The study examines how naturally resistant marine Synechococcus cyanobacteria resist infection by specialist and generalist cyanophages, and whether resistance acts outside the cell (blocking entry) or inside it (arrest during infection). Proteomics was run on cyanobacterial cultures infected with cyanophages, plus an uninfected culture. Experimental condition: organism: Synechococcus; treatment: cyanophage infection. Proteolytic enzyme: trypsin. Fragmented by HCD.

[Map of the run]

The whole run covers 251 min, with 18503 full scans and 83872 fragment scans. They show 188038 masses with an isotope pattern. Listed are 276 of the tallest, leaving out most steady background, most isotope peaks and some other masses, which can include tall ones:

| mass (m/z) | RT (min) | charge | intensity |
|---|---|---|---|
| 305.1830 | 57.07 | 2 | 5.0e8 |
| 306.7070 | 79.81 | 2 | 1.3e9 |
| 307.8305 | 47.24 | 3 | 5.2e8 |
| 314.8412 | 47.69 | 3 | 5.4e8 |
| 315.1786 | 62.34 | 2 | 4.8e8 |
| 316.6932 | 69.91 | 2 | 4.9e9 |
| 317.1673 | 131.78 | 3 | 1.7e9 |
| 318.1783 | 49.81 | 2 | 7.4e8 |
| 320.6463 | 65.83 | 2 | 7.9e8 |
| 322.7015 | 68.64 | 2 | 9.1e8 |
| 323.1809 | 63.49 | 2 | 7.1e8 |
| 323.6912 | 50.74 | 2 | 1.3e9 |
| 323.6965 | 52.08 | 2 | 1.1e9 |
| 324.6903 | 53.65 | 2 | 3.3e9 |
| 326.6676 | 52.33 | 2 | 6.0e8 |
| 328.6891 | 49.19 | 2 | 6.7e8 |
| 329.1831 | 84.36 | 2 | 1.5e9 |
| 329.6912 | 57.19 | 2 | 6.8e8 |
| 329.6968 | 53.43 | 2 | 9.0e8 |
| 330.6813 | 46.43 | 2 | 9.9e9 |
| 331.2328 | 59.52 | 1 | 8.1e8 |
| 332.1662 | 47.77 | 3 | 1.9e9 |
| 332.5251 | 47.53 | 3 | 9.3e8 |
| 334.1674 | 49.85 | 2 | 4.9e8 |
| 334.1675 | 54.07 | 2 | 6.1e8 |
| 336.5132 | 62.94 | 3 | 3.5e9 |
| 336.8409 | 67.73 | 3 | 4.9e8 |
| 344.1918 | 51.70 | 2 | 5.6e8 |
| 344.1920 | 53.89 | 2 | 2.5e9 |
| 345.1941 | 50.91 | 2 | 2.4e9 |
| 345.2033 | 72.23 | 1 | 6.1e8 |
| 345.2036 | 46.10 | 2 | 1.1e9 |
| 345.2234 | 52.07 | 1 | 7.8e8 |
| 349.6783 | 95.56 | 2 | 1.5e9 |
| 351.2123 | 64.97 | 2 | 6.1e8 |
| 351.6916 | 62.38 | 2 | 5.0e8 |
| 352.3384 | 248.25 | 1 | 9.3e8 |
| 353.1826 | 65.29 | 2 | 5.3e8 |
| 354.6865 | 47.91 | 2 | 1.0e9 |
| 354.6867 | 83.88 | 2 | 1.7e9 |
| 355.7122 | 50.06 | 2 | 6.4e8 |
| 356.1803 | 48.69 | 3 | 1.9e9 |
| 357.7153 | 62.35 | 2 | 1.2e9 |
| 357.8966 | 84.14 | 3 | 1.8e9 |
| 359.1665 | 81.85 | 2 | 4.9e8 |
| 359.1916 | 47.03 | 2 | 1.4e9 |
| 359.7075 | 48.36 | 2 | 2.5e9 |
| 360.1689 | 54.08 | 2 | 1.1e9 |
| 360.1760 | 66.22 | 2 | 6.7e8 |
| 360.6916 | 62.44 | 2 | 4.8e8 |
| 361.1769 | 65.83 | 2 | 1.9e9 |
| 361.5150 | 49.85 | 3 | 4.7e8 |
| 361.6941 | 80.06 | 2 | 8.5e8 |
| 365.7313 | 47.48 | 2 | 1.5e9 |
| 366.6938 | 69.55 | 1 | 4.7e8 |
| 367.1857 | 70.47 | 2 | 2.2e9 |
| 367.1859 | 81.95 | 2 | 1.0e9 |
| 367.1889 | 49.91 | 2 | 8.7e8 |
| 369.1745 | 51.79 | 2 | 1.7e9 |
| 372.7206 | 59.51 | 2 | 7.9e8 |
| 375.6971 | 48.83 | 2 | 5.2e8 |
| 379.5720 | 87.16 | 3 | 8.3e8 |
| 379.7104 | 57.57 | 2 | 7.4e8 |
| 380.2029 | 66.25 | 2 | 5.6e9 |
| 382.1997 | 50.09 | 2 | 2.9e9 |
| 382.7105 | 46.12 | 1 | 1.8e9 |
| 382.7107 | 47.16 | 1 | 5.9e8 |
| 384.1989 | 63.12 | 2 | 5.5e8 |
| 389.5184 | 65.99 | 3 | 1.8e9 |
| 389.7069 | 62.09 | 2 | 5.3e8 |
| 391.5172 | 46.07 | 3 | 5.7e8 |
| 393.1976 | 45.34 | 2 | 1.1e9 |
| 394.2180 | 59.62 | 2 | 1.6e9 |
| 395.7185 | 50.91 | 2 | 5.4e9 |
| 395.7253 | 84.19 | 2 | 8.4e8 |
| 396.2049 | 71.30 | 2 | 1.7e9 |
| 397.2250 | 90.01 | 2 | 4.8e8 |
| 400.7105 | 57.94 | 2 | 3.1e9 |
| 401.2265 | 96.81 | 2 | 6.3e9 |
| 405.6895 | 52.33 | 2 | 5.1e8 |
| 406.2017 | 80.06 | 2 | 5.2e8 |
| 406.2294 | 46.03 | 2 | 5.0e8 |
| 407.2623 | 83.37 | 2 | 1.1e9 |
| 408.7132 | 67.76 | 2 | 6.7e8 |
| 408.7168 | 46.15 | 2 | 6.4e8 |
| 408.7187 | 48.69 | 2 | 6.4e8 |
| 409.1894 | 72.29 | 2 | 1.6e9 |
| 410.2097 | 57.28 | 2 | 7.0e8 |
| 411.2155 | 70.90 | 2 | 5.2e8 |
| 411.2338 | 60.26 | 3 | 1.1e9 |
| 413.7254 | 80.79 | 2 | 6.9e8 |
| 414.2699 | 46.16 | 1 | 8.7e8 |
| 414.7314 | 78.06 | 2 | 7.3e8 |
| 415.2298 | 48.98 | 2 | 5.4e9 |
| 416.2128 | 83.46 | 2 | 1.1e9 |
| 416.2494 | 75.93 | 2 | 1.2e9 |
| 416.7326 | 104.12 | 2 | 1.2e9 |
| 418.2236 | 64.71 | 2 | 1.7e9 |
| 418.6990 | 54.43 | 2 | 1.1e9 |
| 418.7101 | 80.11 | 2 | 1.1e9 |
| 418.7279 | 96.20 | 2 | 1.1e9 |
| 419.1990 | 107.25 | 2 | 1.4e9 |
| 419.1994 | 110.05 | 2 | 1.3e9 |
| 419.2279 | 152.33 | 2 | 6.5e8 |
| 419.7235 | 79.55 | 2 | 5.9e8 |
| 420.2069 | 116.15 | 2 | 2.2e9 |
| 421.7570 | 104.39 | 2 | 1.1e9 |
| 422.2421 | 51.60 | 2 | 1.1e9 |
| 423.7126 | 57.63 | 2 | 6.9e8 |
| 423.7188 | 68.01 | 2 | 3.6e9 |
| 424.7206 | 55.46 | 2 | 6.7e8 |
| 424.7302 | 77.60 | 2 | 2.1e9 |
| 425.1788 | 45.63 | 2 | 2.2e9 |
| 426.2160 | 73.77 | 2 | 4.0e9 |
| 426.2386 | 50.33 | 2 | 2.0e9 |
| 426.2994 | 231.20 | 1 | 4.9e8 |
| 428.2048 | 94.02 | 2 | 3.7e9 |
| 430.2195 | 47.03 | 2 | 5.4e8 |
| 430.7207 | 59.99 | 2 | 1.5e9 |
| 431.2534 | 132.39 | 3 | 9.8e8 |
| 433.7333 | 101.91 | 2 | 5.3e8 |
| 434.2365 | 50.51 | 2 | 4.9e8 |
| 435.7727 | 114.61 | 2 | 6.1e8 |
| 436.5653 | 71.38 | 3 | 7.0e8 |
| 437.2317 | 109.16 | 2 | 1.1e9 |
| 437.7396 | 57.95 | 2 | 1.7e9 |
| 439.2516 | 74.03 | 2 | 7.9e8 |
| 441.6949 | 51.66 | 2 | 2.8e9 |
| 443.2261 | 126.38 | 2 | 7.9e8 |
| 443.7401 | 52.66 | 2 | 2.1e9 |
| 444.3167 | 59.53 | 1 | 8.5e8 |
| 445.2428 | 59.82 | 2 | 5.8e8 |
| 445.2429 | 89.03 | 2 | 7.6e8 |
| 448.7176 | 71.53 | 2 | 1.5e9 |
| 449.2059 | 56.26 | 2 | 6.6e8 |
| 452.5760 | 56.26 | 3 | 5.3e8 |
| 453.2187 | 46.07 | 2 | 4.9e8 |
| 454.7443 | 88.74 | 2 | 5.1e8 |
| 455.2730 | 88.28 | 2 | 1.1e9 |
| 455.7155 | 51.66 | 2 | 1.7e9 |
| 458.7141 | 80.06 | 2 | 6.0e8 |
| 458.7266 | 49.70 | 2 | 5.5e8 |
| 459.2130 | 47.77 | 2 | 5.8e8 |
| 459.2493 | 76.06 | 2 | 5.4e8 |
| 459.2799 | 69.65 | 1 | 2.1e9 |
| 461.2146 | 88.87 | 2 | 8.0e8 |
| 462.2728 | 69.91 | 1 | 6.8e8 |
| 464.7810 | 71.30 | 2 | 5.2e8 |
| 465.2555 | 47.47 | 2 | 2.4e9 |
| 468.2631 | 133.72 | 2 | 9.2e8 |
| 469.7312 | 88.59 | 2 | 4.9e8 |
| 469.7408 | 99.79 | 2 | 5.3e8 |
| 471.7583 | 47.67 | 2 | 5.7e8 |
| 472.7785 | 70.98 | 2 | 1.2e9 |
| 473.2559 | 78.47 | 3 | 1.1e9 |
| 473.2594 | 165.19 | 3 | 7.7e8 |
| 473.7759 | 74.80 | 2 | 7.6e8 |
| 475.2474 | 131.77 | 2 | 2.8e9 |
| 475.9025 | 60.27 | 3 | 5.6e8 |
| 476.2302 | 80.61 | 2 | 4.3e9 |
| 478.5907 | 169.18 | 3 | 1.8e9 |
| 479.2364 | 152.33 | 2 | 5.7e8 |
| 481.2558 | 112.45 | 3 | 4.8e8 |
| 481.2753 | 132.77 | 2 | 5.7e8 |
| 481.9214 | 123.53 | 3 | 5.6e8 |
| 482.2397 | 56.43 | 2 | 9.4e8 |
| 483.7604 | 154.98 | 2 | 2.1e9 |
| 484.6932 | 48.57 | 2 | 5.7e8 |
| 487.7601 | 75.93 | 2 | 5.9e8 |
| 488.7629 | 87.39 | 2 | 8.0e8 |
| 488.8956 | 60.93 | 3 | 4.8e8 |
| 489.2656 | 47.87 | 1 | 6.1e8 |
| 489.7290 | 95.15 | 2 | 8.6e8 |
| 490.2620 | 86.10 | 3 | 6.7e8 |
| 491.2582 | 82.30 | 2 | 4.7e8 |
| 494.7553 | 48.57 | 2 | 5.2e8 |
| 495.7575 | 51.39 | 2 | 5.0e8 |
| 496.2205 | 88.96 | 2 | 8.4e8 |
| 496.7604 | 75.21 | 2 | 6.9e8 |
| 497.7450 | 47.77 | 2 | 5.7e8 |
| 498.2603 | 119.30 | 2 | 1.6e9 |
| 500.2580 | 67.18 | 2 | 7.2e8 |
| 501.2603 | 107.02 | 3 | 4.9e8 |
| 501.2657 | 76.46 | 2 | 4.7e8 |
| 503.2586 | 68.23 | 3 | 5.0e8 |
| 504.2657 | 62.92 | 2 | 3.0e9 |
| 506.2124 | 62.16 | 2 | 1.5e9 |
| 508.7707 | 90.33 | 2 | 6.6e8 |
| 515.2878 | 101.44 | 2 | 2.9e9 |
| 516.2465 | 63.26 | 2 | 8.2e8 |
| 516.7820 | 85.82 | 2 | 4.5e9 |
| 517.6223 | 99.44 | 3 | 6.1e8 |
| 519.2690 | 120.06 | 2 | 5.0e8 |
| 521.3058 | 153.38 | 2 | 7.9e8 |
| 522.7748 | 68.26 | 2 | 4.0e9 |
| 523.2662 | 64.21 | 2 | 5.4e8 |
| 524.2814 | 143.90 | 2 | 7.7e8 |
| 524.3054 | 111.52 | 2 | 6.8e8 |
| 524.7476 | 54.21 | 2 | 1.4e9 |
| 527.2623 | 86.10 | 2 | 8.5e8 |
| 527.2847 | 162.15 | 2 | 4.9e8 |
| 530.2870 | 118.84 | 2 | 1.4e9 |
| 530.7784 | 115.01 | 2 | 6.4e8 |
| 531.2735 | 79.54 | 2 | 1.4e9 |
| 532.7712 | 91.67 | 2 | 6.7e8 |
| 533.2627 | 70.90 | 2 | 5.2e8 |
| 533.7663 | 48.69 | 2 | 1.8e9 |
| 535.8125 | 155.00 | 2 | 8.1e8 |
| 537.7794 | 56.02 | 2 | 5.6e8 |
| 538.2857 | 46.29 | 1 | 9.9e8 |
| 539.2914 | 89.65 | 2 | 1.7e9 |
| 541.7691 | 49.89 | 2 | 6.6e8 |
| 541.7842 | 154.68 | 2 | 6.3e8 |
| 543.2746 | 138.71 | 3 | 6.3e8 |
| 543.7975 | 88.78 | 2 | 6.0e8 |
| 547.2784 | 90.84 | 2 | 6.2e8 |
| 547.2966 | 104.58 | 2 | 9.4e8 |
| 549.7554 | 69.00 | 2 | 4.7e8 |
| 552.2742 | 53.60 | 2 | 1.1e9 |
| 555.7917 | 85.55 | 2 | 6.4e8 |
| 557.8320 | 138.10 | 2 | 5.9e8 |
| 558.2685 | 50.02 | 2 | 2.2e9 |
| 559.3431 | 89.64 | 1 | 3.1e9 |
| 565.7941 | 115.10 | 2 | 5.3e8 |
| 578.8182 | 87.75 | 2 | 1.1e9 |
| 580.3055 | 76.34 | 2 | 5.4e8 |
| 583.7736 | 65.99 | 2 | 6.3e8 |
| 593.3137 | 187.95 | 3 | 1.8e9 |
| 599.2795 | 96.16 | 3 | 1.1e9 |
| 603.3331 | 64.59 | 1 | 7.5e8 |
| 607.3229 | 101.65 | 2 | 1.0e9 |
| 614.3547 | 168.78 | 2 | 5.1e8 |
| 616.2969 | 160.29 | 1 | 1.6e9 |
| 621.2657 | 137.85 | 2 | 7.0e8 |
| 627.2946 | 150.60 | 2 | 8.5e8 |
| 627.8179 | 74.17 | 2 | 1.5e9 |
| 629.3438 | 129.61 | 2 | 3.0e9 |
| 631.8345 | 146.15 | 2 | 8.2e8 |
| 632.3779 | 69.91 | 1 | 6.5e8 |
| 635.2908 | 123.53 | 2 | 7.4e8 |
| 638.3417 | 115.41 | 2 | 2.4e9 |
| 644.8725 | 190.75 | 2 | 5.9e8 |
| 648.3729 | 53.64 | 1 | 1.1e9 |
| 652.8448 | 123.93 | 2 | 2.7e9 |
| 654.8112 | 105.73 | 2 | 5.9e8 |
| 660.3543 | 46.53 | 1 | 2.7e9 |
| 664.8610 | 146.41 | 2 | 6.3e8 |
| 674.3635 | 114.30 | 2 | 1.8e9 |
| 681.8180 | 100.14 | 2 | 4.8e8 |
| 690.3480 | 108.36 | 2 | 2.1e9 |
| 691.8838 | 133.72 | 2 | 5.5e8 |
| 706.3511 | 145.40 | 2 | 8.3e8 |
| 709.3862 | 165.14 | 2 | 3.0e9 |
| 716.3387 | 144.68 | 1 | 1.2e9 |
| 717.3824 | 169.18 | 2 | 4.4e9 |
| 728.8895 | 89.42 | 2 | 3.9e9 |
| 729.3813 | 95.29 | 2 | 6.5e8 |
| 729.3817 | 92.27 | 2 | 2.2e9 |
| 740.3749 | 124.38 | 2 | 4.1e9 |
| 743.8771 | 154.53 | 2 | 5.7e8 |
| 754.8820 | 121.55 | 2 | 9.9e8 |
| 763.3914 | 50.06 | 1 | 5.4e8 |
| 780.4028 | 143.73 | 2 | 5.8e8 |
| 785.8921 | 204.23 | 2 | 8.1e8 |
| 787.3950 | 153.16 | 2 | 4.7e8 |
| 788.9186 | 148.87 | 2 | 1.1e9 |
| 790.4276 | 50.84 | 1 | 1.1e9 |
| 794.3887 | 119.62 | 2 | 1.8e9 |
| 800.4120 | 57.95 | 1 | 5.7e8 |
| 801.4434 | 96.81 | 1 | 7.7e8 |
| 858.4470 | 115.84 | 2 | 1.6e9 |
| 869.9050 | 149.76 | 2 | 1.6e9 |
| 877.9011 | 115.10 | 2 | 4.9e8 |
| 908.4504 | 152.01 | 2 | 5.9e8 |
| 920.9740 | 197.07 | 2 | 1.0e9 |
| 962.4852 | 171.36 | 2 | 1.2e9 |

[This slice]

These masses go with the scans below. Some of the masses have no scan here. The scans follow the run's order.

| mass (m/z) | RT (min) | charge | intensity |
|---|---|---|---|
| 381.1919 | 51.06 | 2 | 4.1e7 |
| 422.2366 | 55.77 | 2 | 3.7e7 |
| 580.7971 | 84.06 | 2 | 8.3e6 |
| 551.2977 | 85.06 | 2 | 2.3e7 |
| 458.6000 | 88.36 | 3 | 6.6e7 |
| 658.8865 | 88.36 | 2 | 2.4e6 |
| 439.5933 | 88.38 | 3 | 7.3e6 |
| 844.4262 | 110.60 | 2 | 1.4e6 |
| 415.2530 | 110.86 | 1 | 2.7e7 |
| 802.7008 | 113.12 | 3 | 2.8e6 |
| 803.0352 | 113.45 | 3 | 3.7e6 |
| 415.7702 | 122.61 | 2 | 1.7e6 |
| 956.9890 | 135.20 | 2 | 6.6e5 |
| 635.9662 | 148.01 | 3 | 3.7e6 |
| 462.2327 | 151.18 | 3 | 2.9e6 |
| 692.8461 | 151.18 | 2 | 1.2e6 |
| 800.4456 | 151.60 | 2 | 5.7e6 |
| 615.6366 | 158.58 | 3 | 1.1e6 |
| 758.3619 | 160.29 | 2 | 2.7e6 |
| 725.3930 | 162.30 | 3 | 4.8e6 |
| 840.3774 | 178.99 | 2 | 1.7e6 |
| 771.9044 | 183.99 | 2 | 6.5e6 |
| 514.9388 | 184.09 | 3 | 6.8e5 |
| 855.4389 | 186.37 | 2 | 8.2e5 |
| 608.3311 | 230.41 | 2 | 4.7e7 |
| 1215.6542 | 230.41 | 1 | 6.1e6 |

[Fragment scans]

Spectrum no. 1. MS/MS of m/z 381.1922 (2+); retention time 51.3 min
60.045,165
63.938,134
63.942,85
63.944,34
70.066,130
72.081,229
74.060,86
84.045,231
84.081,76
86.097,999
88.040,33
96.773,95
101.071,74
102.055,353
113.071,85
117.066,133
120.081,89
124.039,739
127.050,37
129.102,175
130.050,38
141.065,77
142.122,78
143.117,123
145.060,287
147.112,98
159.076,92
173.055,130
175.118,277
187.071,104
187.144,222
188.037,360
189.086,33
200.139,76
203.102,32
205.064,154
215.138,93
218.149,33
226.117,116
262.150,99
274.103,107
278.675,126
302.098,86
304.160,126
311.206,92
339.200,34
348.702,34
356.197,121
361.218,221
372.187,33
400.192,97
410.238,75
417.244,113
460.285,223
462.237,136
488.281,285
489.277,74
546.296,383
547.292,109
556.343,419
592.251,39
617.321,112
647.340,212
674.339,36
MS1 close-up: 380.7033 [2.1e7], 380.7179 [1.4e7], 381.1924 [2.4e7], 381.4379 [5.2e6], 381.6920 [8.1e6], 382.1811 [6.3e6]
Peaks accounted for:
| m/z | ion |
|---|---|
| 175.118 | y1 |
| 304.160 | y2 |
| 417.244 | y3 |
| 488.281 | y4 |
| 617.321 | y5 |
| 674.339 | y6 |
| 145.060 | b2 |
| 274.103 | b3 |
| 127.050 | b2-H2O |
| 60.045 | a1 |
| 117.066 | a2 |
| 372.187 | precursor-H2O++ |
| 84.045 | E-H2O immonium |
| 86.097 | L/I immonium |
| 102.055 | E immonium |
Plausible peptides:
* SGEAIER, very high, 99%

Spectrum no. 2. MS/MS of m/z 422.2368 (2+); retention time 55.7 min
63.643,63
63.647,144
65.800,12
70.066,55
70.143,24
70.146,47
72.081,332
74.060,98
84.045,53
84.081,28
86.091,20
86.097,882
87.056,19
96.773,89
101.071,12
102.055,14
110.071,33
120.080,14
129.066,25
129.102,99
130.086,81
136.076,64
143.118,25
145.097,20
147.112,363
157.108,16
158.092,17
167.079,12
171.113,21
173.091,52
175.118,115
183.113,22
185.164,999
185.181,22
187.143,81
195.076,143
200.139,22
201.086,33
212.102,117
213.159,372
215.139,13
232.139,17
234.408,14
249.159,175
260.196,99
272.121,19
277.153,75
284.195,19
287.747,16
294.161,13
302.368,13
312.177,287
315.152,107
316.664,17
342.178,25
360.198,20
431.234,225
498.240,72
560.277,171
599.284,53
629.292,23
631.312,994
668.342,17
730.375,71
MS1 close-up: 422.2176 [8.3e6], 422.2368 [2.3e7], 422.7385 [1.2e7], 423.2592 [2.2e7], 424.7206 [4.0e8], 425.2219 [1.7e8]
Peaks accounted for:
| m/z | ion |
|---|---|
| 175.118 | y1 |
| 232.139 | y2 |
| 360.198 | y3 |
| 431.234 | y4 |
| 560.277 | y5 |
| 631.312 | y6 |
| 730.375 | y7 |
| 213.159 | b2 |
| 284.195 | b3 |
| 157.108 | y1-H2O |
| 158.092 | y1-NH3 |
| 185.164 | a2 |
| 143.118 | int(VA-CO) |
| 171.113 | int(VA) |
| 173.091 | int(AE-CO) |
| 201.086 | int(AE) |
| 272.121 | int(AEA) |
| 72.081 | V immonium |
| 84.045 | E-H2O immonium |
| 86.097 | L/I immonium |
| 101.071 | Q immonium |
| 102.055 | E immonium |
Plausible peptides:
* LVAEAQGR, very high, 99%

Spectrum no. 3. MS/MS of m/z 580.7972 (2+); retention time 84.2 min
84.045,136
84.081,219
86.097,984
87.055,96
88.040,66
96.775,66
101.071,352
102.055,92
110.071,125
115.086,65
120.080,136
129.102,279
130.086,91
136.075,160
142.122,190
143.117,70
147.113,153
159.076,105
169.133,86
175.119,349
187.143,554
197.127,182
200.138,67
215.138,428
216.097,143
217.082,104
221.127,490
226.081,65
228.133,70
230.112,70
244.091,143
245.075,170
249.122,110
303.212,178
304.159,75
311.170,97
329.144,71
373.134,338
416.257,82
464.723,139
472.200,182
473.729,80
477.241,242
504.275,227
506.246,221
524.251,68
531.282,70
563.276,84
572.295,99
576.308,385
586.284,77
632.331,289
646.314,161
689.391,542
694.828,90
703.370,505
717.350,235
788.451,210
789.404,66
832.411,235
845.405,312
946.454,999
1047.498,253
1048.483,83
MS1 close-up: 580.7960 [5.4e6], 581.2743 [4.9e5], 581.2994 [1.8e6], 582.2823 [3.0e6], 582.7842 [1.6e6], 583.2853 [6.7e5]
Peaks accounted for:
| m/z | ion |
|---|---|
| 175.119 | y1 |
| 304.159 | y2 |
| 504.275 | y4 |
| 632.331 | y5 |
| 703.370 | y6 |
| 832.411 | y7 |
| 946.454 | y8 |
| 473.729 | y8++ |
| 1047.498 | y9 |
| 524.251 | y9++ |
| 215.138 | b2 |
| 464.723 | y8-H2O++ |
| 197.127 | b2-H2O |
| 311.170 | b3-H2O |
| 187.143 | a2 |
| 216.097 | int(TN) |
| 226.081 | int(NE-H2O) |
| 244.091 | int(NE) |
| 329.144 | int(EAQ) |
| 84.045 | E-H2O immonium |
| 86.097 | L/I immonium |
| 87.055 | N immonium |
| 101.071 | Q immonium |
| 102.055 | E immonium |
Plausible peptides:
* LTNEAQSLER, very high, 99%

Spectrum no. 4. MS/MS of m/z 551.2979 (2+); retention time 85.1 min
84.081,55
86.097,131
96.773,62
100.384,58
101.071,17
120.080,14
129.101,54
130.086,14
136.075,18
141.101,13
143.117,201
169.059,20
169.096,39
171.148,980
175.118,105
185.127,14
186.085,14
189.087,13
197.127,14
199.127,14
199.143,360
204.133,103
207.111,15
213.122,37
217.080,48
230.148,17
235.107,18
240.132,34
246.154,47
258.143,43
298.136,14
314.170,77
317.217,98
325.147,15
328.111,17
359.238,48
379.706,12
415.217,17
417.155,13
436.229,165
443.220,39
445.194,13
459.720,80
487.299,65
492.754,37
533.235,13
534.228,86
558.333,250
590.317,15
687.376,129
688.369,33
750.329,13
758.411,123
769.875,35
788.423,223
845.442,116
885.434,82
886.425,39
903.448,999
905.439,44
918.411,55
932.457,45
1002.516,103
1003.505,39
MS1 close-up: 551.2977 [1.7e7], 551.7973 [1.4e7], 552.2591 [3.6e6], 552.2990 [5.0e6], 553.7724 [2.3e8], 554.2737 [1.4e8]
Peaks accounted for:
| m/z | ion |
|---|---|
| 175.118 | y1 |
| 246.154 | y2 |
| 359.238 | y3 |
| 487.299 | y4 |
| 558.333 | y5 |
| 687.376 | y6 |
| 788.423 | y7 |
| 903.448 | y8 |
| 1002.516 | y9 |
| 199.143 | b2 |
| 314.170 | b3 |
| 415.217 | b4 |
| 885.434 | y8-H2O |
| 886.425 | y8-NH3 |
| 443.220 | y8-H2O++ |
| 492.754 | y9-H2O++ |
| 171.148 | a2 |
| 185.127 | int(LA) |
| 189.087 | int(DT-CO) |
| 217.080 | int(DT) |
| 445.194 | int(VDTE) |
| 86.097 | L/I immonium |
| 101.071 | Q immonium |
Plausible peptides:
* VVDTEAQLAR, very high, 99%

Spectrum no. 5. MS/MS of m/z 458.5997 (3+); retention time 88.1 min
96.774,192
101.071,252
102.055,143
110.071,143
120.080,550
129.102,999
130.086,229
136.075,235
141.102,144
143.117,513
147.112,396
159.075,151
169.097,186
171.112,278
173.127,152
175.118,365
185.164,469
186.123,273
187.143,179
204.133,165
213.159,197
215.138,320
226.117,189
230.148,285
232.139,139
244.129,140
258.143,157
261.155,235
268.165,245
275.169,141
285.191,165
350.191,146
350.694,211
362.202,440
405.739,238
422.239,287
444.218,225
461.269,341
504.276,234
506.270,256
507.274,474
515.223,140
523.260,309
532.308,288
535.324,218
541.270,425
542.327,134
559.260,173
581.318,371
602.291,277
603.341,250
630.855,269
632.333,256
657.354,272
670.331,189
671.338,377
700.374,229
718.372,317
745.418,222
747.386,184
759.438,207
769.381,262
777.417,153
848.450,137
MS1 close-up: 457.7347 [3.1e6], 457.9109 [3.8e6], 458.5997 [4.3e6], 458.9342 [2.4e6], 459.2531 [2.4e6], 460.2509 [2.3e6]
Peaks accounted for:
| m/z | ion |
|---|---|
| 147.112 | y1 |
| 275.169 | y2 |
| 422.239 | y3 |
| 535.324 | y4 |
| 268.165 | y4++ |
| 777.417 | y7 |
| 848.450 | y8 |
| 581.318 | y10++ |
| 630.855 | y11++ |
| 213.159 | b2 |
| 129.102 | y1-H2O |
| 130.086 | y1-NH3 |
| 258.143 | y2-NH3 |
| 185.164 | a2 |
| 101.071 | Q immonium |
| 120.080 | F immonium |
Plausible peptides:
* IVK[+57.0215]QAGGQLFQK, moderate, 70%

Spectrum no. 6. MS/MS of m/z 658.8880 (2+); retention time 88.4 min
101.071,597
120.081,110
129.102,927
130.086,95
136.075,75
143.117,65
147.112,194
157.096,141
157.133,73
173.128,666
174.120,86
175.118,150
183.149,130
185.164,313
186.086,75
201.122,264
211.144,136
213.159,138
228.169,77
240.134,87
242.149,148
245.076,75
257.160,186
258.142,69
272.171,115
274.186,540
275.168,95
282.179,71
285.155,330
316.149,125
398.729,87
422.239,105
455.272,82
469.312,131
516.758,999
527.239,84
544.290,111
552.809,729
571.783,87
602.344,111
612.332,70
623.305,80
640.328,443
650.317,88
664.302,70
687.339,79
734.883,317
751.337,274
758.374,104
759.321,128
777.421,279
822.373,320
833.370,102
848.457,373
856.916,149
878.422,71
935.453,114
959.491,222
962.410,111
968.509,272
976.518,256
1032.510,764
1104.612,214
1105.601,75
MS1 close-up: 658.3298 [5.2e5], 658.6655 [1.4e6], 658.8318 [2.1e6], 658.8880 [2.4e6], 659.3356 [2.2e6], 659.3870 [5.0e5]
Peaks accounted for:
| m/z | ion |
|---|---|
| 147.112 | y1 |
| 275.168 | y2 |
| 422.239 | y3 |
| 777.421 | y7 |
| 848.457 | y8 |
| 976.518 | y9 |
| 1104.612 | y10 |
| 552.809 | y10++ |
| 602.344 | y11++ |
| 213.159 | b2 |
| 469.312 | b4 |
| 129.102 | y1-H2O |
| 130.086 | y1-NH3 |
| 257.160 | y2-H2O |
| 258.142 | y2-NH3 |
| 959.491 | y9-NH3 |
| 544.290 | y10-NH3++ |
| 185.164 | a2 |
| 186.086 | int(AGG) |
| 101.071 | Q immonium |
| 120.081 | F immonium |
Plausible peptides:
* IVKQAGGQLFQK, very high, 99%
Probably mixed in: VGQPLASM[+15.9949]GADVR (2+), giving b2 157.096, y1 175.118, y2 274.186, b3 285.155, y6 664.302, y7 751.337, y8 822.373, y9 935.453, y10 1032.510

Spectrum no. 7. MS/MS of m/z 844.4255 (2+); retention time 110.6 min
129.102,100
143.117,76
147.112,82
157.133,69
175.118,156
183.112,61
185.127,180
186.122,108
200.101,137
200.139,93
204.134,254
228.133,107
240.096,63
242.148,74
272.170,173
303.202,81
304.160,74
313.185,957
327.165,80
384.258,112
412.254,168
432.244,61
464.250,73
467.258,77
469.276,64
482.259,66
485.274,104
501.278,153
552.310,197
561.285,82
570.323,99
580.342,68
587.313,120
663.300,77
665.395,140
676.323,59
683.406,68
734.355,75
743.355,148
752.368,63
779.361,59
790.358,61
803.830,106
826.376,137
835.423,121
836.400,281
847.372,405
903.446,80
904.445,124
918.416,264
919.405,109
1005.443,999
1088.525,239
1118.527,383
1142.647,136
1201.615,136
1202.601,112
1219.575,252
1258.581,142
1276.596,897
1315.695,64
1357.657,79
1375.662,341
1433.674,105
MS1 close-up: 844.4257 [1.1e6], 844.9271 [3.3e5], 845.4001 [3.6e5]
Peaks accounted for:
| m/z | ion |
|---|---|
| 147.112 | y1 |
| 204.134 | y2 |
| 303.202 | y3 |
| 432.244 | y4 |
| 561.285 | y5 |
| 790.358 | y7 |
| 847.372 | y8 |
| 918.416 | y9 |
| 1005.443 | y10 |
| 1118.527 | y11 |
| 1219.575 | y12 |
| 1276.596 | y13 |
| 1375.662 | y14 |
| 752.368 | y15++ |
| 185.127 | b2 |
| 313.185 | b3 |
| 412.254 | b4 |
| 469.276 | b5 |
| 570.323 | b6 |
| 683.406 | b7 |
| 129.102 | y1-H2O |
| 186.122 | y2-H2O |
| 1258.581 | y13-H2O |
| 1357.657 | y14-H2O |
| 743.355 | y15-H2O++ |
| 552.310 | b6-H2O |
| 665.395 | b7-H2O |
| 157.133 | a2 |
| 384.258 | a4 |
| 835.423 | precursor-H2O++ |
| 200.101 | int(AQ) |
| 200.139 | int(QV-CO) |
| 228.133 | int(QV) |
Plausible peptides:
* IAQVGTISAGNDEEVGK, very high, 99%

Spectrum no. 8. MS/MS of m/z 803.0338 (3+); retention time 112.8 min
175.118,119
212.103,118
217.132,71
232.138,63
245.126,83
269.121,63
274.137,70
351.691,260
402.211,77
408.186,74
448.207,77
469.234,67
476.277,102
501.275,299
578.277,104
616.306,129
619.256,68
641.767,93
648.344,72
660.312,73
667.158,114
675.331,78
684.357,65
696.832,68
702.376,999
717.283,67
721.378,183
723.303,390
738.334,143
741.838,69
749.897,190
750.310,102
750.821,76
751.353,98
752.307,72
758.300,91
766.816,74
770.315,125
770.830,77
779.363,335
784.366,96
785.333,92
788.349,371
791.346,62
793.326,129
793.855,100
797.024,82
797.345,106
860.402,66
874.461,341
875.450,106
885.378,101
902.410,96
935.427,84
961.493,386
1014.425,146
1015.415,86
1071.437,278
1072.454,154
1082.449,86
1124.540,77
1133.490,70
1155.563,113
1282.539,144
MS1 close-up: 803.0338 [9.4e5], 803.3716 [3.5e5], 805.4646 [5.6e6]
Peaks accounted for: none made
Plausible peptides: not identified

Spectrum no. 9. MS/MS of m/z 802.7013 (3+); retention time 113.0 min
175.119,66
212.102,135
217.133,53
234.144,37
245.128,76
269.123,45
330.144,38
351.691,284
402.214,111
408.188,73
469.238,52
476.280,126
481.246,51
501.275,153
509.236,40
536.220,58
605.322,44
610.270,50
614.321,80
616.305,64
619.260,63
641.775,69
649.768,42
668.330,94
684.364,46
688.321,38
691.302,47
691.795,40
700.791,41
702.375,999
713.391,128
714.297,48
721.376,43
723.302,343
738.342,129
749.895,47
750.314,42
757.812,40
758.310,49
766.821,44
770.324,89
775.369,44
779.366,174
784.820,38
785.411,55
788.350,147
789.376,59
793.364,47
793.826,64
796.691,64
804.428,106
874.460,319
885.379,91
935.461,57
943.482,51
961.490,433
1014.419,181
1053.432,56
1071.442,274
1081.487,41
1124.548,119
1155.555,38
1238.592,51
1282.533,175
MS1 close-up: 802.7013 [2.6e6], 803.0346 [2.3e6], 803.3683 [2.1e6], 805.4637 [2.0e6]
Peaks accounted for:
| m/z | ion |
|---|---|
| 234.144 | y2 |
| 476.280 | y4 |
| 605.322 | y5 |
| 702.375 | y6 |
| 351.691 | y6++ |
| 402.214 | y7++ |
| 874.460 | y8 |
| 961.490 | y9 |
| 481.246 | y9++ |
| 1124.548 | y10 |
| 1238.592 | y11 |
| 668.330 | y12++ |
| 1081.487 | y19++ |
| 245.128 | b2 |
| 408.188 | b3 |
| 509.236 | b4 |
| 738.342 | b6 |
| 885.379 | b7 |
| 1014.419 | b8 |
| 1071.442 | b9 |
| 1282.533 | b11 |
| 684.364 | y6-H2O |
| 785.411 | y7-H2O |
| 943.482 | y9-H2O |
| 688.321 | y13-NH3++ |
| 1053.432 | b9-H2O |
| 217.133 | a2 |
| 796.691 | precursor-H2O+++ |
| 212.102 | int(PN) |
| 269.123 | int(GPN) |
| 469.238 | int(PEGK[+57.0215]) |
Plausible peptides:
* FPYTTQM[+15.9949]EGPNYSATPEGK[+57.0215]SK, moderate, 65%

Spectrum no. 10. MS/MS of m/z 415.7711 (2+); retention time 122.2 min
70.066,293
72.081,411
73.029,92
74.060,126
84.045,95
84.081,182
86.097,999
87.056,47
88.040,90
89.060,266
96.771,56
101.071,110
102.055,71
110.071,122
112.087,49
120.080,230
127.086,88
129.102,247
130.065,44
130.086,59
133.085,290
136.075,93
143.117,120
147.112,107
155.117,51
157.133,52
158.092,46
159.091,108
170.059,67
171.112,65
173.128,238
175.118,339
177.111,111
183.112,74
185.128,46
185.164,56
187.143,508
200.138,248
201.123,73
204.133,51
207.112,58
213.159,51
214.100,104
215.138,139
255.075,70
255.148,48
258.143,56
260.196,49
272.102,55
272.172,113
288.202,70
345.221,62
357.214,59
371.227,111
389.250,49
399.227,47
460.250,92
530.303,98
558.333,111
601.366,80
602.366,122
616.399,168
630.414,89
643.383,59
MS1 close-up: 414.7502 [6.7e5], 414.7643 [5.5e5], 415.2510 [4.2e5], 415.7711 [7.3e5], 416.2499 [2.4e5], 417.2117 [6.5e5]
Peaks accounted for:
| m/z | ion |
|---|---|
| 147.112 | y1 |
| 260.196 | y2 |
| 616.399 | y6 |
| 215.138 | b2 |
| 129.102 | y1-H2O |
| 130.086 | y1-NH3 |
| 74.060 | a1 |
| 187.143 | a2 |
| 357.214 | int(ATIA) |
| 84.081 | K-NH3 immonium |
| 86.097 | L/I immonium |
Plausible peptides:
* TLATIALK, high, 90%

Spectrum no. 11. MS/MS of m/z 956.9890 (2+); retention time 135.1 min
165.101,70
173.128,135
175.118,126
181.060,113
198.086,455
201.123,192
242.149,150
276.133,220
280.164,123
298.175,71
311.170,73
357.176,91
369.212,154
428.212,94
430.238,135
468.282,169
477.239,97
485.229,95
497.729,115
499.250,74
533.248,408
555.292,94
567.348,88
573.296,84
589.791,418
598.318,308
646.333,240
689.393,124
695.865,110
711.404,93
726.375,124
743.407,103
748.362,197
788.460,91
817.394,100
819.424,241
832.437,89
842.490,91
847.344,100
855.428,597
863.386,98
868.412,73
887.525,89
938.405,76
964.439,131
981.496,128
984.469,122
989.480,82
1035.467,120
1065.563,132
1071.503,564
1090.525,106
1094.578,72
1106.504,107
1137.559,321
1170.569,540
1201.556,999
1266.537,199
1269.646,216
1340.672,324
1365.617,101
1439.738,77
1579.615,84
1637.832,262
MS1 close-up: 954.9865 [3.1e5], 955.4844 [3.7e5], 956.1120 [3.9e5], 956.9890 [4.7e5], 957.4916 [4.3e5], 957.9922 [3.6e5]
Peaks accounted for:
| m/z | ion |
|---|---|
| 175.118 | y1 |
| 430.238 | y4 |
| 855.428 | y8 |
| 984.469 | y9 |
| 1071.503 | y10 |
| 1170.569 | y11 |
| 1269.646 | y12 |
| 1340.672 | y13 |
| 1439.738 | y14 |
| 1637.832 | y16 |
| 819.424 | y16++ |
| 276.133 | b2 |
| 573.296 | b5 |
| 743.407 | b7 |
| 555.292 | b5-H2O |
| 726.375 | b7-NH3 |
| 280.164 | int(PTV-H2O) |
| 298.175 | int(PTV) |
| 369.212 | int(PTVA) |
| 468.282 | int(PTVAV) |
| 567.348 | int(PTVAVV) |
Plausible peptides:
* FQPTVAVVSEPAEQPASR, very high, 99%

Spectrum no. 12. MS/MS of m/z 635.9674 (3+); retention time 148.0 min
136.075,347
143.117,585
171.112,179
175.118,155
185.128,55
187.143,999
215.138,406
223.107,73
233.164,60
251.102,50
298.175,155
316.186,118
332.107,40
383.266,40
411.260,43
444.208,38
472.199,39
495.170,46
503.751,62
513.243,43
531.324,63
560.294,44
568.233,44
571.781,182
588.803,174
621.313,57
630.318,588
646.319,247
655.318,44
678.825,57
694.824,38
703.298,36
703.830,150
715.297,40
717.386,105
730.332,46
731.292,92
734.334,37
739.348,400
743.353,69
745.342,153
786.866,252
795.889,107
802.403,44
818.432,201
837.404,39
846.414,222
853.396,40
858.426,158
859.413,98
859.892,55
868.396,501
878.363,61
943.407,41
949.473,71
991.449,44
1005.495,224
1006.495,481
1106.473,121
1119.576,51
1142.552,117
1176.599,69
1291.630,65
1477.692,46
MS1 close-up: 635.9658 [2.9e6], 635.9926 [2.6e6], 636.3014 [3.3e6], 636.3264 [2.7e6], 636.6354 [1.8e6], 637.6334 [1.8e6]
Peaks accounted for:
| m/z | ion |
|---|---|
| 175.118 | y1 |
| 630.318 | y5 |
| 745.342 | y6 |
| 858.426 | y7 |
| 1005.495 | y8 |
| 1142.552 | y9 |
| 571.781 | y9++ |
| 621.313 | y10++ |
| 678.825 | y11++ |
| 743.353 | y12++ |
| 786.866 | y13++ |
| 868.396 | y14++ |
| 171.112 | b2 |
| 143.117 | a2 |
| 332.107 | int(SED) |
| 495.170 | int(YSED) |
| 513.243 | int(HFID) |
| 136.075 | Y immonium |
Plausible peptides:
* AVYSEDVHFIDPTQER, very high, 99%

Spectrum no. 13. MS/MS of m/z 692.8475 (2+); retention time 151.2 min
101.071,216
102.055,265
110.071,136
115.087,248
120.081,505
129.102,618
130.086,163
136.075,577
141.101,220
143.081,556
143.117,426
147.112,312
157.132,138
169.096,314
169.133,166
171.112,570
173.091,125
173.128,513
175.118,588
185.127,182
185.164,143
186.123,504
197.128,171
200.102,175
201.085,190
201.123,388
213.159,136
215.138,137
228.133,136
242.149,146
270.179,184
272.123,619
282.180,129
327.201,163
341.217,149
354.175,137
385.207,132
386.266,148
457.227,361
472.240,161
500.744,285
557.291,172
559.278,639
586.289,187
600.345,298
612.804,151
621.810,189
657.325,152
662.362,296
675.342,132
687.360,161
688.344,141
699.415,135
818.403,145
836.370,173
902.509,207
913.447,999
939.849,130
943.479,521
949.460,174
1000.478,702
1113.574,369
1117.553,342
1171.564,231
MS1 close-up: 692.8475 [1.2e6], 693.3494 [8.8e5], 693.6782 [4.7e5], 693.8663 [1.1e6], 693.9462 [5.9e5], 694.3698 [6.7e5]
Peaks accounted for:
| m/z | ion |
|---|---|
| 175.118 | y1 |
| 687.360 | y5 |
| 913.447 | y7 |
| 457.227 | y7++ |
| 1000.478 | y8 |
| 500.744 | y8++ |
| 1113.574 | y9 |
| 557.291 | y9++ |
| 621.810 | y10++ |
| 657.325 | y11++ |
| 143.081 | b2 |
| 272.123 | b3 |
| 385.207 | b4 |
| 472.240 | b5 |
| 612.804 | y10-H2O++ |
| 115.087 | a2 |
| 102.055 | E immonium |
| 110.071 | H immonium |
| 120.081 | F immonium |
Plausible peptides:
* AAELSPEHLFDR, very high, 99%

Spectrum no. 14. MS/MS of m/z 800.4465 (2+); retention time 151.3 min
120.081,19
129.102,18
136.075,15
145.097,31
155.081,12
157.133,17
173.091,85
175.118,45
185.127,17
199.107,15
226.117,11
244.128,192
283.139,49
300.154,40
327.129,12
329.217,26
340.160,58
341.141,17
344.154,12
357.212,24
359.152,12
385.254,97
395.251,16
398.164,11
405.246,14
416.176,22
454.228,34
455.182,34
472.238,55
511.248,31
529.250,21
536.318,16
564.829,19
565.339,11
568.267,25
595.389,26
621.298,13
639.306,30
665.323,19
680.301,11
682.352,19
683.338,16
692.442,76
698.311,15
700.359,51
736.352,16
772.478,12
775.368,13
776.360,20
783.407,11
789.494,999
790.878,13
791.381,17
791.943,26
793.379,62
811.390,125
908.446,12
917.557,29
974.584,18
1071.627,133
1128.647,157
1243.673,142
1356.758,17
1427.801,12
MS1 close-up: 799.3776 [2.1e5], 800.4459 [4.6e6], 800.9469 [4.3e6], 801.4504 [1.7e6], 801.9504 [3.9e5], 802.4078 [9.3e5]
Peaks accounted for:
| m/z | ion |
|---|---|
| 175.118 | y1 |
| 385.254 | y3 |
| 595.389 | y5 |
| 692.442 | y6 |
| 789.494 | y7 |
| 917.557 | y8 |
| 1071.627 | y10 |
| 536.318 | y10++ |
| 1128.647 | y11 |
| 564.829 | y11++ |
| 1243.673 | y12 |
| 1356.758 | y13 |
| 1427.801 | y14 |
| 173.091 | b2 |
| 244.128 | b3 |
| 357.212 | b4 |
| 472.238 | b5 |
| 683.338 | b8 |
| 811.390 | b9 |
| 908.446 | b10 |
| 155.081 | b2-H2O |
| 226.117 | b3-H2O |
| 454.228 | b5-H2O |
| 511.248 | b6-H2O |
| 665.323 | b8-H2O |
| 793.379 | b9-H2O |
| 145.097 | a2 |
| 329.217 | a4 |
| 157.133 | int(AL-CO) |
| 185.127 | int(AL) |
| 283.139 | int(PGQ) |
| 300.154 | int(ALD) |
| 327.129 | int(DGPG) |
| 340.160 | int(GPGQ) |
| 405.246 | int(PPPL) |
Plausible peptides:
* TAALDGPGQPPPLPIR, very high, 99%

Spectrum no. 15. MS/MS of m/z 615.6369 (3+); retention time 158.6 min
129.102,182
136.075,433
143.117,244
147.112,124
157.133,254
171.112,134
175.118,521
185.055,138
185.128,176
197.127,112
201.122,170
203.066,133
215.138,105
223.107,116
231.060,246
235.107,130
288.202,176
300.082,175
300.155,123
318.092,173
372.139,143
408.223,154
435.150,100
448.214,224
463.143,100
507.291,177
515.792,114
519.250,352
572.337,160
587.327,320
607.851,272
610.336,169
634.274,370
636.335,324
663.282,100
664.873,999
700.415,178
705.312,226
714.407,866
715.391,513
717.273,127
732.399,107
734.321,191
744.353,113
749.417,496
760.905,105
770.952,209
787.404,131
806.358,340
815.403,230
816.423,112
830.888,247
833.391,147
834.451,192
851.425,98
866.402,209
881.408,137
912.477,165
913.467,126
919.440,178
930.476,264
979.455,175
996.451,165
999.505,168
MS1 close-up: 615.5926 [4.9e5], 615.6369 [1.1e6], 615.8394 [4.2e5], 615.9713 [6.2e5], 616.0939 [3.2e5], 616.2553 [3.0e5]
Peaks accounted for:
| m/z | ion |
|---|---|
| 175.118 | y1 |
| 663.282 | y5 |
| 734.321 | y6 |
| 833.391 | y7 |
| 996.451 | y8 |
| 830.888 | y14++ |
| 866.402 | y15++ |
| 185.128 | b2 |
| 300.155 | b3 |
| 157.133 | a2 |
| 136.075 | Y immonium |
Plausible peptides:
* LADLADHLYVANQMDR, very high, 99%
Probably mixed in: AVATRPTHPVLANVLLTADAGTDR (4+), giving b2 171.112, y4 448.214, y5 519.250, y6 634.274, y7 705.312, y8 806.358, b8 834.451, y9 919.440

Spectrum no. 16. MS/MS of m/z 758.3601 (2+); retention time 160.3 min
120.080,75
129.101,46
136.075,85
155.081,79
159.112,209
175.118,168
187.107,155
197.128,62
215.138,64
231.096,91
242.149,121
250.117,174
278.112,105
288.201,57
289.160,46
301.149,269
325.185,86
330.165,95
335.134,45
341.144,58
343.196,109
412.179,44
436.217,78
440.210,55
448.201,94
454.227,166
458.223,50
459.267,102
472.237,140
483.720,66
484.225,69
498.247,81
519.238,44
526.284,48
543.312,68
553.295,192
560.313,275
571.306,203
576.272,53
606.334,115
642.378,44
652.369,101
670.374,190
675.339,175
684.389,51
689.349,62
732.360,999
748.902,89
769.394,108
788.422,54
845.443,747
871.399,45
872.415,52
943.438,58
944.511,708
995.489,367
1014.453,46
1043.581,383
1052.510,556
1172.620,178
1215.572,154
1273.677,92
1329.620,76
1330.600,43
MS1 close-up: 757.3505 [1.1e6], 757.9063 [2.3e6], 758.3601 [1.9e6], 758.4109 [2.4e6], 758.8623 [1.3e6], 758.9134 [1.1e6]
Peaks accounted for:
| m/z | ion |
|---|---|
| 175.118 | y1 |
| 289.160 | y2 |
| 459.267 | y4 |
| 606.334 | y5 |
| 769.394 | y6 |
| 995.489 | y8 |
| 498.247 | y8++ |
| 1052.510 | y9 |
| 1215.572 | y10 |
| 1329.620 | y11 |
| 187.107 | b2 |
| 301.149 | b3 |
| 159.112 | a2 |
| 335.134 | int(NYG) |
| 120.080 | F immonium |
| 136.075 | Y immonium |
Plausible peptides:
* SVNYGPEYFGINR, very high, 99%
Probably mixed in: GALTEVVIGDGNTLR (2+), giving b3 242.149, y2 288.201, b4 343.196, b5 472.237, y5 560.313, b6 571.306, b7 670.374, y6 675.339, y7 732.360, y8 845.443, y9 944.511, y10 1043.581, y11 1172.620

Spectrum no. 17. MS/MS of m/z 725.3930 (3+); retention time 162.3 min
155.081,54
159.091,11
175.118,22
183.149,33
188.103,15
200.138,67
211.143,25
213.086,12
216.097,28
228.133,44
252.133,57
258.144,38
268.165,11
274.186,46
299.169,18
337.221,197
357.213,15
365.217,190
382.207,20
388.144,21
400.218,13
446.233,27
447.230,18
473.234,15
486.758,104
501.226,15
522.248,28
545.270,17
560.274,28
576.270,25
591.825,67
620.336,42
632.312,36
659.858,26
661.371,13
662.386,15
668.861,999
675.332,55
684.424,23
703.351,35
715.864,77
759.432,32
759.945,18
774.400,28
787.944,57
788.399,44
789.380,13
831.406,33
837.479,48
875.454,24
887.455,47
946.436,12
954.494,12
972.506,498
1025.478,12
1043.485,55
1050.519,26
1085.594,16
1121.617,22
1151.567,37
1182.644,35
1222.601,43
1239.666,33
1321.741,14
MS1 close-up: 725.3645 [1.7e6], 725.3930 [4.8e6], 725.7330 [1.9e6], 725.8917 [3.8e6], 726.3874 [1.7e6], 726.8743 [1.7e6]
Peaks accounted for:
| m/z | ion |
|---|---|
| 684.424 | y6 |
| 1121.617 | y10 |
| 1321.741 | y12 |
| 661.371 | y12++ |
| 759.432 | y14++ |
| 787.944 | y15++ |
| 837.479 | y16++ |
| 216.097 | b2 |
| 388.144 | b4 |
| 501.226 | b5 |
| 258.144 | y2-H2O |
| 357.213 | y3-H2O |
| 188.103 | a2 |
| 473.234 | a5 |
Plausible peptides:
* NTN[+0.9840]GIVGPVSLTQAHPVLVEK, high, 85%

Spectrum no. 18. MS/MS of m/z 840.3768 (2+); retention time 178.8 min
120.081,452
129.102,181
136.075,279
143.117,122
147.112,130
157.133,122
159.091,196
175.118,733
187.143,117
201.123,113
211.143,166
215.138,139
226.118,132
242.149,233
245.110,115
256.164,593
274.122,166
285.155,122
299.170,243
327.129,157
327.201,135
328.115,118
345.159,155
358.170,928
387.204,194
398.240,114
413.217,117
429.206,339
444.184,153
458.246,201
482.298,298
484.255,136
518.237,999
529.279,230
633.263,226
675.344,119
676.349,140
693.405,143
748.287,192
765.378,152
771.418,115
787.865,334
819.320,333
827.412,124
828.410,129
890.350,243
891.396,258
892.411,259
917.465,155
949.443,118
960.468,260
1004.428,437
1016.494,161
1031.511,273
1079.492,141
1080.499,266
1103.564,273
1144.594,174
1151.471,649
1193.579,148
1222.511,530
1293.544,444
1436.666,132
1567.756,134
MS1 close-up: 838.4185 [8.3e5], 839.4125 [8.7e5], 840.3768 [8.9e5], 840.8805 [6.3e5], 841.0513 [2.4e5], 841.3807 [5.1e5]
Peaks accounted for:
| m/z | ion |
|---|---|
| 175.118 | y1 |
| 518.237 | y4 |
| 633.263 | y5 |
| 748.287 | y6 |
| 819.320 | y7 |
| 1151.471 | y10 |
| 1222.511 | y11 |
| 1293.544 | y12 |
| 256.164 | b3 |
| 387.204 | b4 |
| 458.246 | b5 |
| 529.279 | b6 |
| 676.349 | b7 |
| 274.122 | int(MAA) |
| 328.115 | int(DDP) |
| 120.081 | F immonium |
Plausible peptides:
* AALMAAFNAADDPMDR, very high, 99%

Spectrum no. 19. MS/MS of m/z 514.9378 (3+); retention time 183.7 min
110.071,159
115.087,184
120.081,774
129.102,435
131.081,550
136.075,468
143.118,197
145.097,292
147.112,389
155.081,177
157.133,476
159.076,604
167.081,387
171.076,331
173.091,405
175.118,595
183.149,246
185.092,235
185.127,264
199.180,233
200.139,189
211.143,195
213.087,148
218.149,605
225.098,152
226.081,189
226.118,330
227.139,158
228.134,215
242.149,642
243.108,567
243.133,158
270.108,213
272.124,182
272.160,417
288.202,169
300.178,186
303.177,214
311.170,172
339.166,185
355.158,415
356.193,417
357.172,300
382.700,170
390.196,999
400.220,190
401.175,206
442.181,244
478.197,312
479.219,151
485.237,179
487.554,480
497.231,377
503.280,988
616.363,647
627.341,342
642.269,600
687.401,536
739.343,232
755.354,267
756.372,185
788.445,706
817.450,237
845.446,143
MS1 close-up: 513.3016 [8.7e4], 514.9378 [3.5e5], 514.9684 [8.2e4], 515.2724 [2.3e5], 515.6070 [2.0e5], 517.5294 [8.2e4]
Peaks accounted for:
| m/z | ion |
|---|---|
| 147.112 | y1 |
| 218.149 | y2 |
| 390.196 | y4 |
| 503.280 | y5 |
| 616.363 | y6 |
| 687.401 | y7 |
| 788.445 | y8 |
| 173.091 | b2 |
| 642.269 | b6 |
| 755.354 | b7 |
| 129.102 | y1-H2O |
| 200.139 | y2-H2O |
| 155.081 | b2-H2O |
| 270.108 | b3-H2O |
| 145.097 | a2 |
| 355.158 | int(PQE) |
| 357.172 | int(IGDA) |
Plausible peptides:
* ATDPQELTALIGDAK, very high, 99%

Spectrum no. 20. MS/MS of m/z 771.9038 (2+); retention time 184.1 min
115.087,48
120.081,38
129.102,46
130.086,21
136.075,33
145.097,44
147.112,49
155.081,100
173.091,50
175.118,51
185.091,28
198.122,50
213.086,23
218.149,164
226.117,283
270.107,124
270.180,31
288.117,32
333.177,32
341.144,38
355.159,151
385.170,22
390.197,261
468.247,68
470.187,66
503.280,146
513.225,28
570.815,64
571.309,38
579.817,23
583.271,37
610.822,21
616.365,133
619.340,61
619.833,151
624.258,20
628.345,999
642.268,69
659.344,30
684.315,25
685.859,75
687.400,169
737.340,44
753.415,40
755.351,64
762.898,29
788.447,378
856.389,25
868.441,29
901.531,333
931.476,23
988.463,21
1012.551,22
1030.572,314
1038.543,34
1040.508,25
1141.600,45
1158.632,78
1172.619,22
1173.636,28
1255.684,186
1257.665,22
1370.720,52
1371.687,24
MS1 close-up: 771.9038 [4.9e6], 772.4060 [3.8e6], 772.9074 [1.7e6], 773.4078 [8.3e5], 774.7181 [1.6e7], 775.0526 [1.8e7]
The same neutral mass as scan 19, in a different charge state and at about the same time. Shared peaks include that scan's b7, y1, y2, y4, y5, y6, y7 and y8.
Peaks accounted for:
| m/z | ion |
|---|---|
| 147.112 | y1 |
| 218.149 | y2 |
| 333.177 | y3 |
| 390.197 | y4 |
| 503.280 | y5 |
| 616.365 | y6 |
| 687.400 | y7 |
| 788.447 | y8 |
| 901.531 | y9 |
| 1030.572 | y10 |
| 1158.632 | y11 |
| 579.817 | y11++ |
| 1255.684 | y12 |
| 628.345 | y12++ |
| 1370.720 | y13 |
| 685.859 | y13++ |
| 173.091 | b2 |
| 288.117 | b3 |
| 385.170 | b4 |
| 513.225 | b5 |
| 642.268 | b6 |
| 755.351 | b7 |
| 129.102 | y1-H2O |
| 130.086 | y1-NH3 |
| 1141.600 | y11-NH3 |
| 570.815 | y11-H2O++ |
| 571.309 | y11-NH3++ |
| 619.340 | y12-H2O++ |
| 619.833 | y12-NH3++ |
| 155.081 | b2-H2O |
| 270.107 | b3-H2O |
| 624.258 | b6-H2O |
| 737.340 | b7-H2O |
| 145.097 | a2 |
| 762.898 | precursor-H2O++ |
| 185.091 | int(DP-CO) |
| 198.122 | int(PQ-CO) |
| 213.086 | int(DP) |
| 226.117 | int(PQ) |
| 341.144 | int(DPQ) |
| 355.159 | int(PQE) |
| 470.187 | int(DPQE) |
Plausible peptides:
* ATDPQELTALIGDAK, very high, 99%

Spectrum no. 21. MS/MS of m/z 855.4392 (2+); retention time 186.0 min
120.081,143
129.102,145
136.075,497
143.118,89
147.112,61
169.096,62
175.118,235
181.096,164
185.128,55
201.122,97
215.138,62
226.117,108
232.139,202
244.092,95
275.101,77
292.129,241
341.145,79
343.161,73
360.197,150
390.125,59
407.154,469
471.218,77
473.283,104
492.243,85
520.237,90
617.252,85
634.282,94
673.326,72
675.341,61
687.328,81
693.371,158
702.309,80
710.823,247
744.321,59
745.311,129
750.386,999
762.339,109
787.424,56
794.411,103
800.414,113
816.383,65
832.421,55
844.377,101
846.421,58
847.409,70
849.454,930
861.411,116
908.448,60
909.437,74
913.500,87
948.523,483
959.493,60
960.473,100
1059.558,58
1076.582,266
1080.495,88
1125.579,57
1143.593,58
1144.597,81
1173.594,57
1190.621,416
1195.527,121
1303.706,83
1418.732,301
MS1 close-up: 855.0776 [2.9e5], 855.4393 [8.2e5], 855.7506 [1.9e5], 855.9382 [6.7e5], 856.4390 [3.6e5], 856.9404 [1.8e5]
Peaks accounted for:
| m/z | ion |
|---|---|
| 175.118 | y1 |
| 232.139 | y2 |
| 360.197 | y3 |
| 473.283 | y4 |
| 693.371 | y6 |
| 750.386 | y7 |
| 849.454 | y8 |
| 948.523 | y9 |
| 1076.582 | y10 |
| 1190.621 | y11 |
| 1303.706 | y12 |
| 1418.732 | y13 |
| 292.129 | b2 |
| 407.154 | b3 |
| 520.237 | b4 |
| 634.282 | b5 |
| 762.339 | b6 |
| 861.411 | b7 |
| 960.473 | b8 |
| 832.421 | y8-NH3 |
| 1059.558 | y10-NH3 |
| 1173.594 | y11-NH3 |
| 275.101 | b2-NH3 |
| 390.125 | b3-NH3 |
| 617.252 | b5-NH3 |
| 744.321 | b6-H2O |
| 745.311 | b6-NH3 |
| 844.377 | b7-NH3 |
| 492.243 | a4 |
| 846.421 | precursor-H2O++ |
| 244.092 | int(QD) |
| 343.161 | int(DLN) |
| 471.218 | int(QDLN) |
| 136.075 | Y immonium |
Plausible peptides:
* YQDLNQVVGGYLQGR, high, 90%

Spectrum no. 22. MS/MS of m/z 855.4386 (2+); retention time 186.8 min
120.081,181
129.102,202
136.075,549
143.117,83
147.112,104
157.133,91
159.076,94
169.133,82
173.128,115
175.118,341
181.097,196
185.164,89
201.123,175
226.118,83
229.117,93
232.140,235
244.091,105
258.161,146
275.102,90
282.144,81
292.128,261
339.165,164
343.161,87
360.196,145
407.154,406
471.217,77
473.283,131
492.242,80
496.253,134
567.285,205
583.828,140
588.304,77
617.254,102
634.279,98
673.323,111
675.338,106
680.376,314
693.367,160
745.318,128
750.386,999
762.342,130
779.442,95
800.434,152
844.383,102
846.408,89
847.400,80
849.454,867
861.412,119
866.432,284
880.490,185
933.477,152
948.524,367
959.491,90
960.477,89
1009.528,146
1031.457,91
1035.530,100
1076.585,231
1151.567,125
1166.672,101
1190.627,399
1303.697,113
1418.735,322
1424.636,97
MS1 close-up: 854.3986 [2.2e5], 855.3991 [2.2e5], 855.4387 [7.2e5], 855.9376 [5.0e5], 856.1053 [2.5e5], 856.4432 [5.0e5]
The same precursor as scan 21. The peaks in common include that scan's y6, y7, y8, y9, y10, y11, y12 and y13.
Peaks accounted for:
| m/z | ion |
|---|---|
| 175.118 | y1 |
| 232.140 | y2 |
| 360.196 | y3 |
| 473.283 | y4 |
| 693.367 | y6 |
| 750.386 | y7 |
| 849.454 | y8 |
| 948.524 | y9 |
| 1076.585 | y10 |
| 1190.627 | y11 |
| 1303.697 | y12 |
| 1418.735 | y13 |
| 292.128 | b2 |
| 407.154 | b3 |
| 634.279 | b5 |
| 762.342 | b6 |
| 861.412 | b7 |
| 960.477 | b8 |
| 275.102 | b2-NH3 |
| 617.254 | b5-NH3 |
| 745.318 | b6-NH3 |
| 844.383 | b7-NH3 |
| 201.123 | int(DL-CO) |
| 229.117 | int(DL) |
| 244.091 | int(QD) |
| 343.161 | int(DLN) |
| 471.217 | int(QDLN) |
| 136.075 | Y immonium |
Plausible peptides:
* YQDLNQVVGGYLQGR, high, 90%

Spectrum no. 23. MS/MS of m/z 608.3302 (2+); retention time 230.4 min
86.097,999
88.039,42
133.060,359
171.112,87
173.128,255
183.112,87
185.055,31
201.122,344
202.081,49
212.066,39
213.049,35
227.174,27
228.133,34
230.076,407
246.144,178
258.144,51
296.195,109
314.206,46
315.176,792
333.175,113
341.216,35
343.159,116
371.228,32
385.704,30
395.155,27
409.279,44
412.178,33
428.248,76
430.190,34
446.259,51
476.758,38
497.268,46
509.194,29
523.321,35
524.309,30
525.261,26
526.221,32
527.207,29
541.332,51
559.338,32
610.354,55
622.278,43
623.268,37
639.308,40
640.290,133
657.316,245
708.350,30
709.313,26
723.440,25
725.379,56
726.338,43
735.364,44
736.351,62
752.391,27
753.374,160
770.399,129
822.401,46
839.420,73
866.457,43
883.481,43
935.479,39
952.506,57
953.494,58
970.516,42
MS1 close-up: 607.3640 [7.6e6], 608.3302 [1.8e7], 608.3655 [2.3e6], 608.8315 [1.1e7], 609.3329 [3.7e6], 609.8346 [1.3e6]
Peaks accounted for:
| m/z | ion |
|---|---|
| 133.060 | y2 |
| 246.144 | y3 |
| 333.175 | y4 |
| 446.259 | y5 |
| 559.338 | y6 |
| 230.076 | b2 |
| 343.159 | b3 |
| 430.190 | b4 |
| 657.316 | b6 |
| 770.399 | b7 |
| 883.481 | b8 |
| 970.516 | b9 |
| 228.133 | y3-H2O |
| 428.248 | y5-H2O |
| 541.332 | y6-H2O |
| 212.066 | b2-H2O |
| 213.049 | b2-NH3 |
| 412.178 | b4-H2O |
| 526.221 | b5-H2O |
| 527.207 | b5-NH3 |
| 639.308 | b6-H2O |
| 640.290 | b6-NH3 |
| 752.391 | b7-H2O |
| 753.374 | b7-NH3 |
| 866.457 | b8-NH3 |
| 952.506 | b9-H2O |
| 953.494 | b9-NH3 |
| 88.039 | a1 |
| 202.081 | a2 |
| 171.112 | int(LG) |
| 173.128 | int(LS-CO) |
| 183.112 | int(LS-H2O) |
| 201.122 | int(LS) |
| 227.174 | int(LL) |
| 258.144 | int(SLG) |
| 296.195 | int(LLS-H2O) |
| 314.206 | int(LLS) |
| 341.216 | int(NLL) |
| 371.228 | int(LSLG) |
| 86.097 | L/I immonium |
Plausible peptides:
* DNLSNLLLSLGG, very high, 99%

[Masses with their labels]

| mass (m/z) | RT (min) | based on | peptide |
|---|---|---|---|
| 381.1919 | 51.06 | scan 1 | SGEAIER |
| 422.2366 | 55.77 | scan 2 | LVAEAQGR |
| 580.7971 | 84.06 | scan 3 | LTNEAQSLER |
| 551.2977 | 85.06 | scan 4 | VVDTEAQLAR |
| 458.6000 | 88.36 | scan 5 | IVK[+57.0215]QAGGQLFQK (uncertain) |
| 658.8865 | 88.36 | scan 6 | IVKQAGGQLFQK |
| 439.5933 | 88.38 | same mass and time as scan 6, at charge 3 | IVKQAGGQLFQK |
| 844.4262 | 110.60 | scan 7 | IAQVGTISAGNDEEVGK |
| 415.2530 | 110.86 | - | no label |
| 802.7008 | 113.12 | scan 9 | FPYTTQM[+15.9949]EGPNYSATPEGK[+57.0215]SK (uncertain) |
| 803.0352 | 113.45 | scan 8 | no label |
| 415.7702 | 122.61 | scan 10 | TLATIALK |
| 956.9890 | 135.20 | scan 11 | FQPTVAVVSEPAEQPASR |
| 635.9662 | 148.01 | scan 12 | AVYSEDVHFIDPTQER |
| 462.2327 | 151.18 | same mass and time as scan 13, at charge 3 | AAELSPEHLFDR |
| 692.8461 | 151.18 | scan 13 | AAELSPEHLFDR |
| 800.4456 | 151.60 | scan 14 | TAALDGPGQPPPLPIR |
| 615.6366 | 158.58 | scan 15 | LADLADHLYVANQMDR |
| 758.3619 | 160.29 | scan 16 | SVNYGPEYFGINR |
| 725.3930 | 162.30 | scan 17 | NTN[+0.9840]GIVGPVSLTQAHPVLVEK |
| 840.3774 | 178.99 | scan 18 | AALMAAFNAADDPMDR |
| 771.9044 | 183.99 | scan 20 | ATDPQELTALIGDAK |
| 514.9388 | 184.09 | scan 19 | ATDPQELTALIGDAK |
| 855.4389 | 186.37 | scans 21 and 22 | YQDLNQVVGGYLQGR |
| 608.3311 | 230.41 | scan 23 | DNLSNLLLSLGG |
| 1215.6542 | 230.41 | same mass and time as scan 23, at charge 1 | DNLSNLLLSLGG |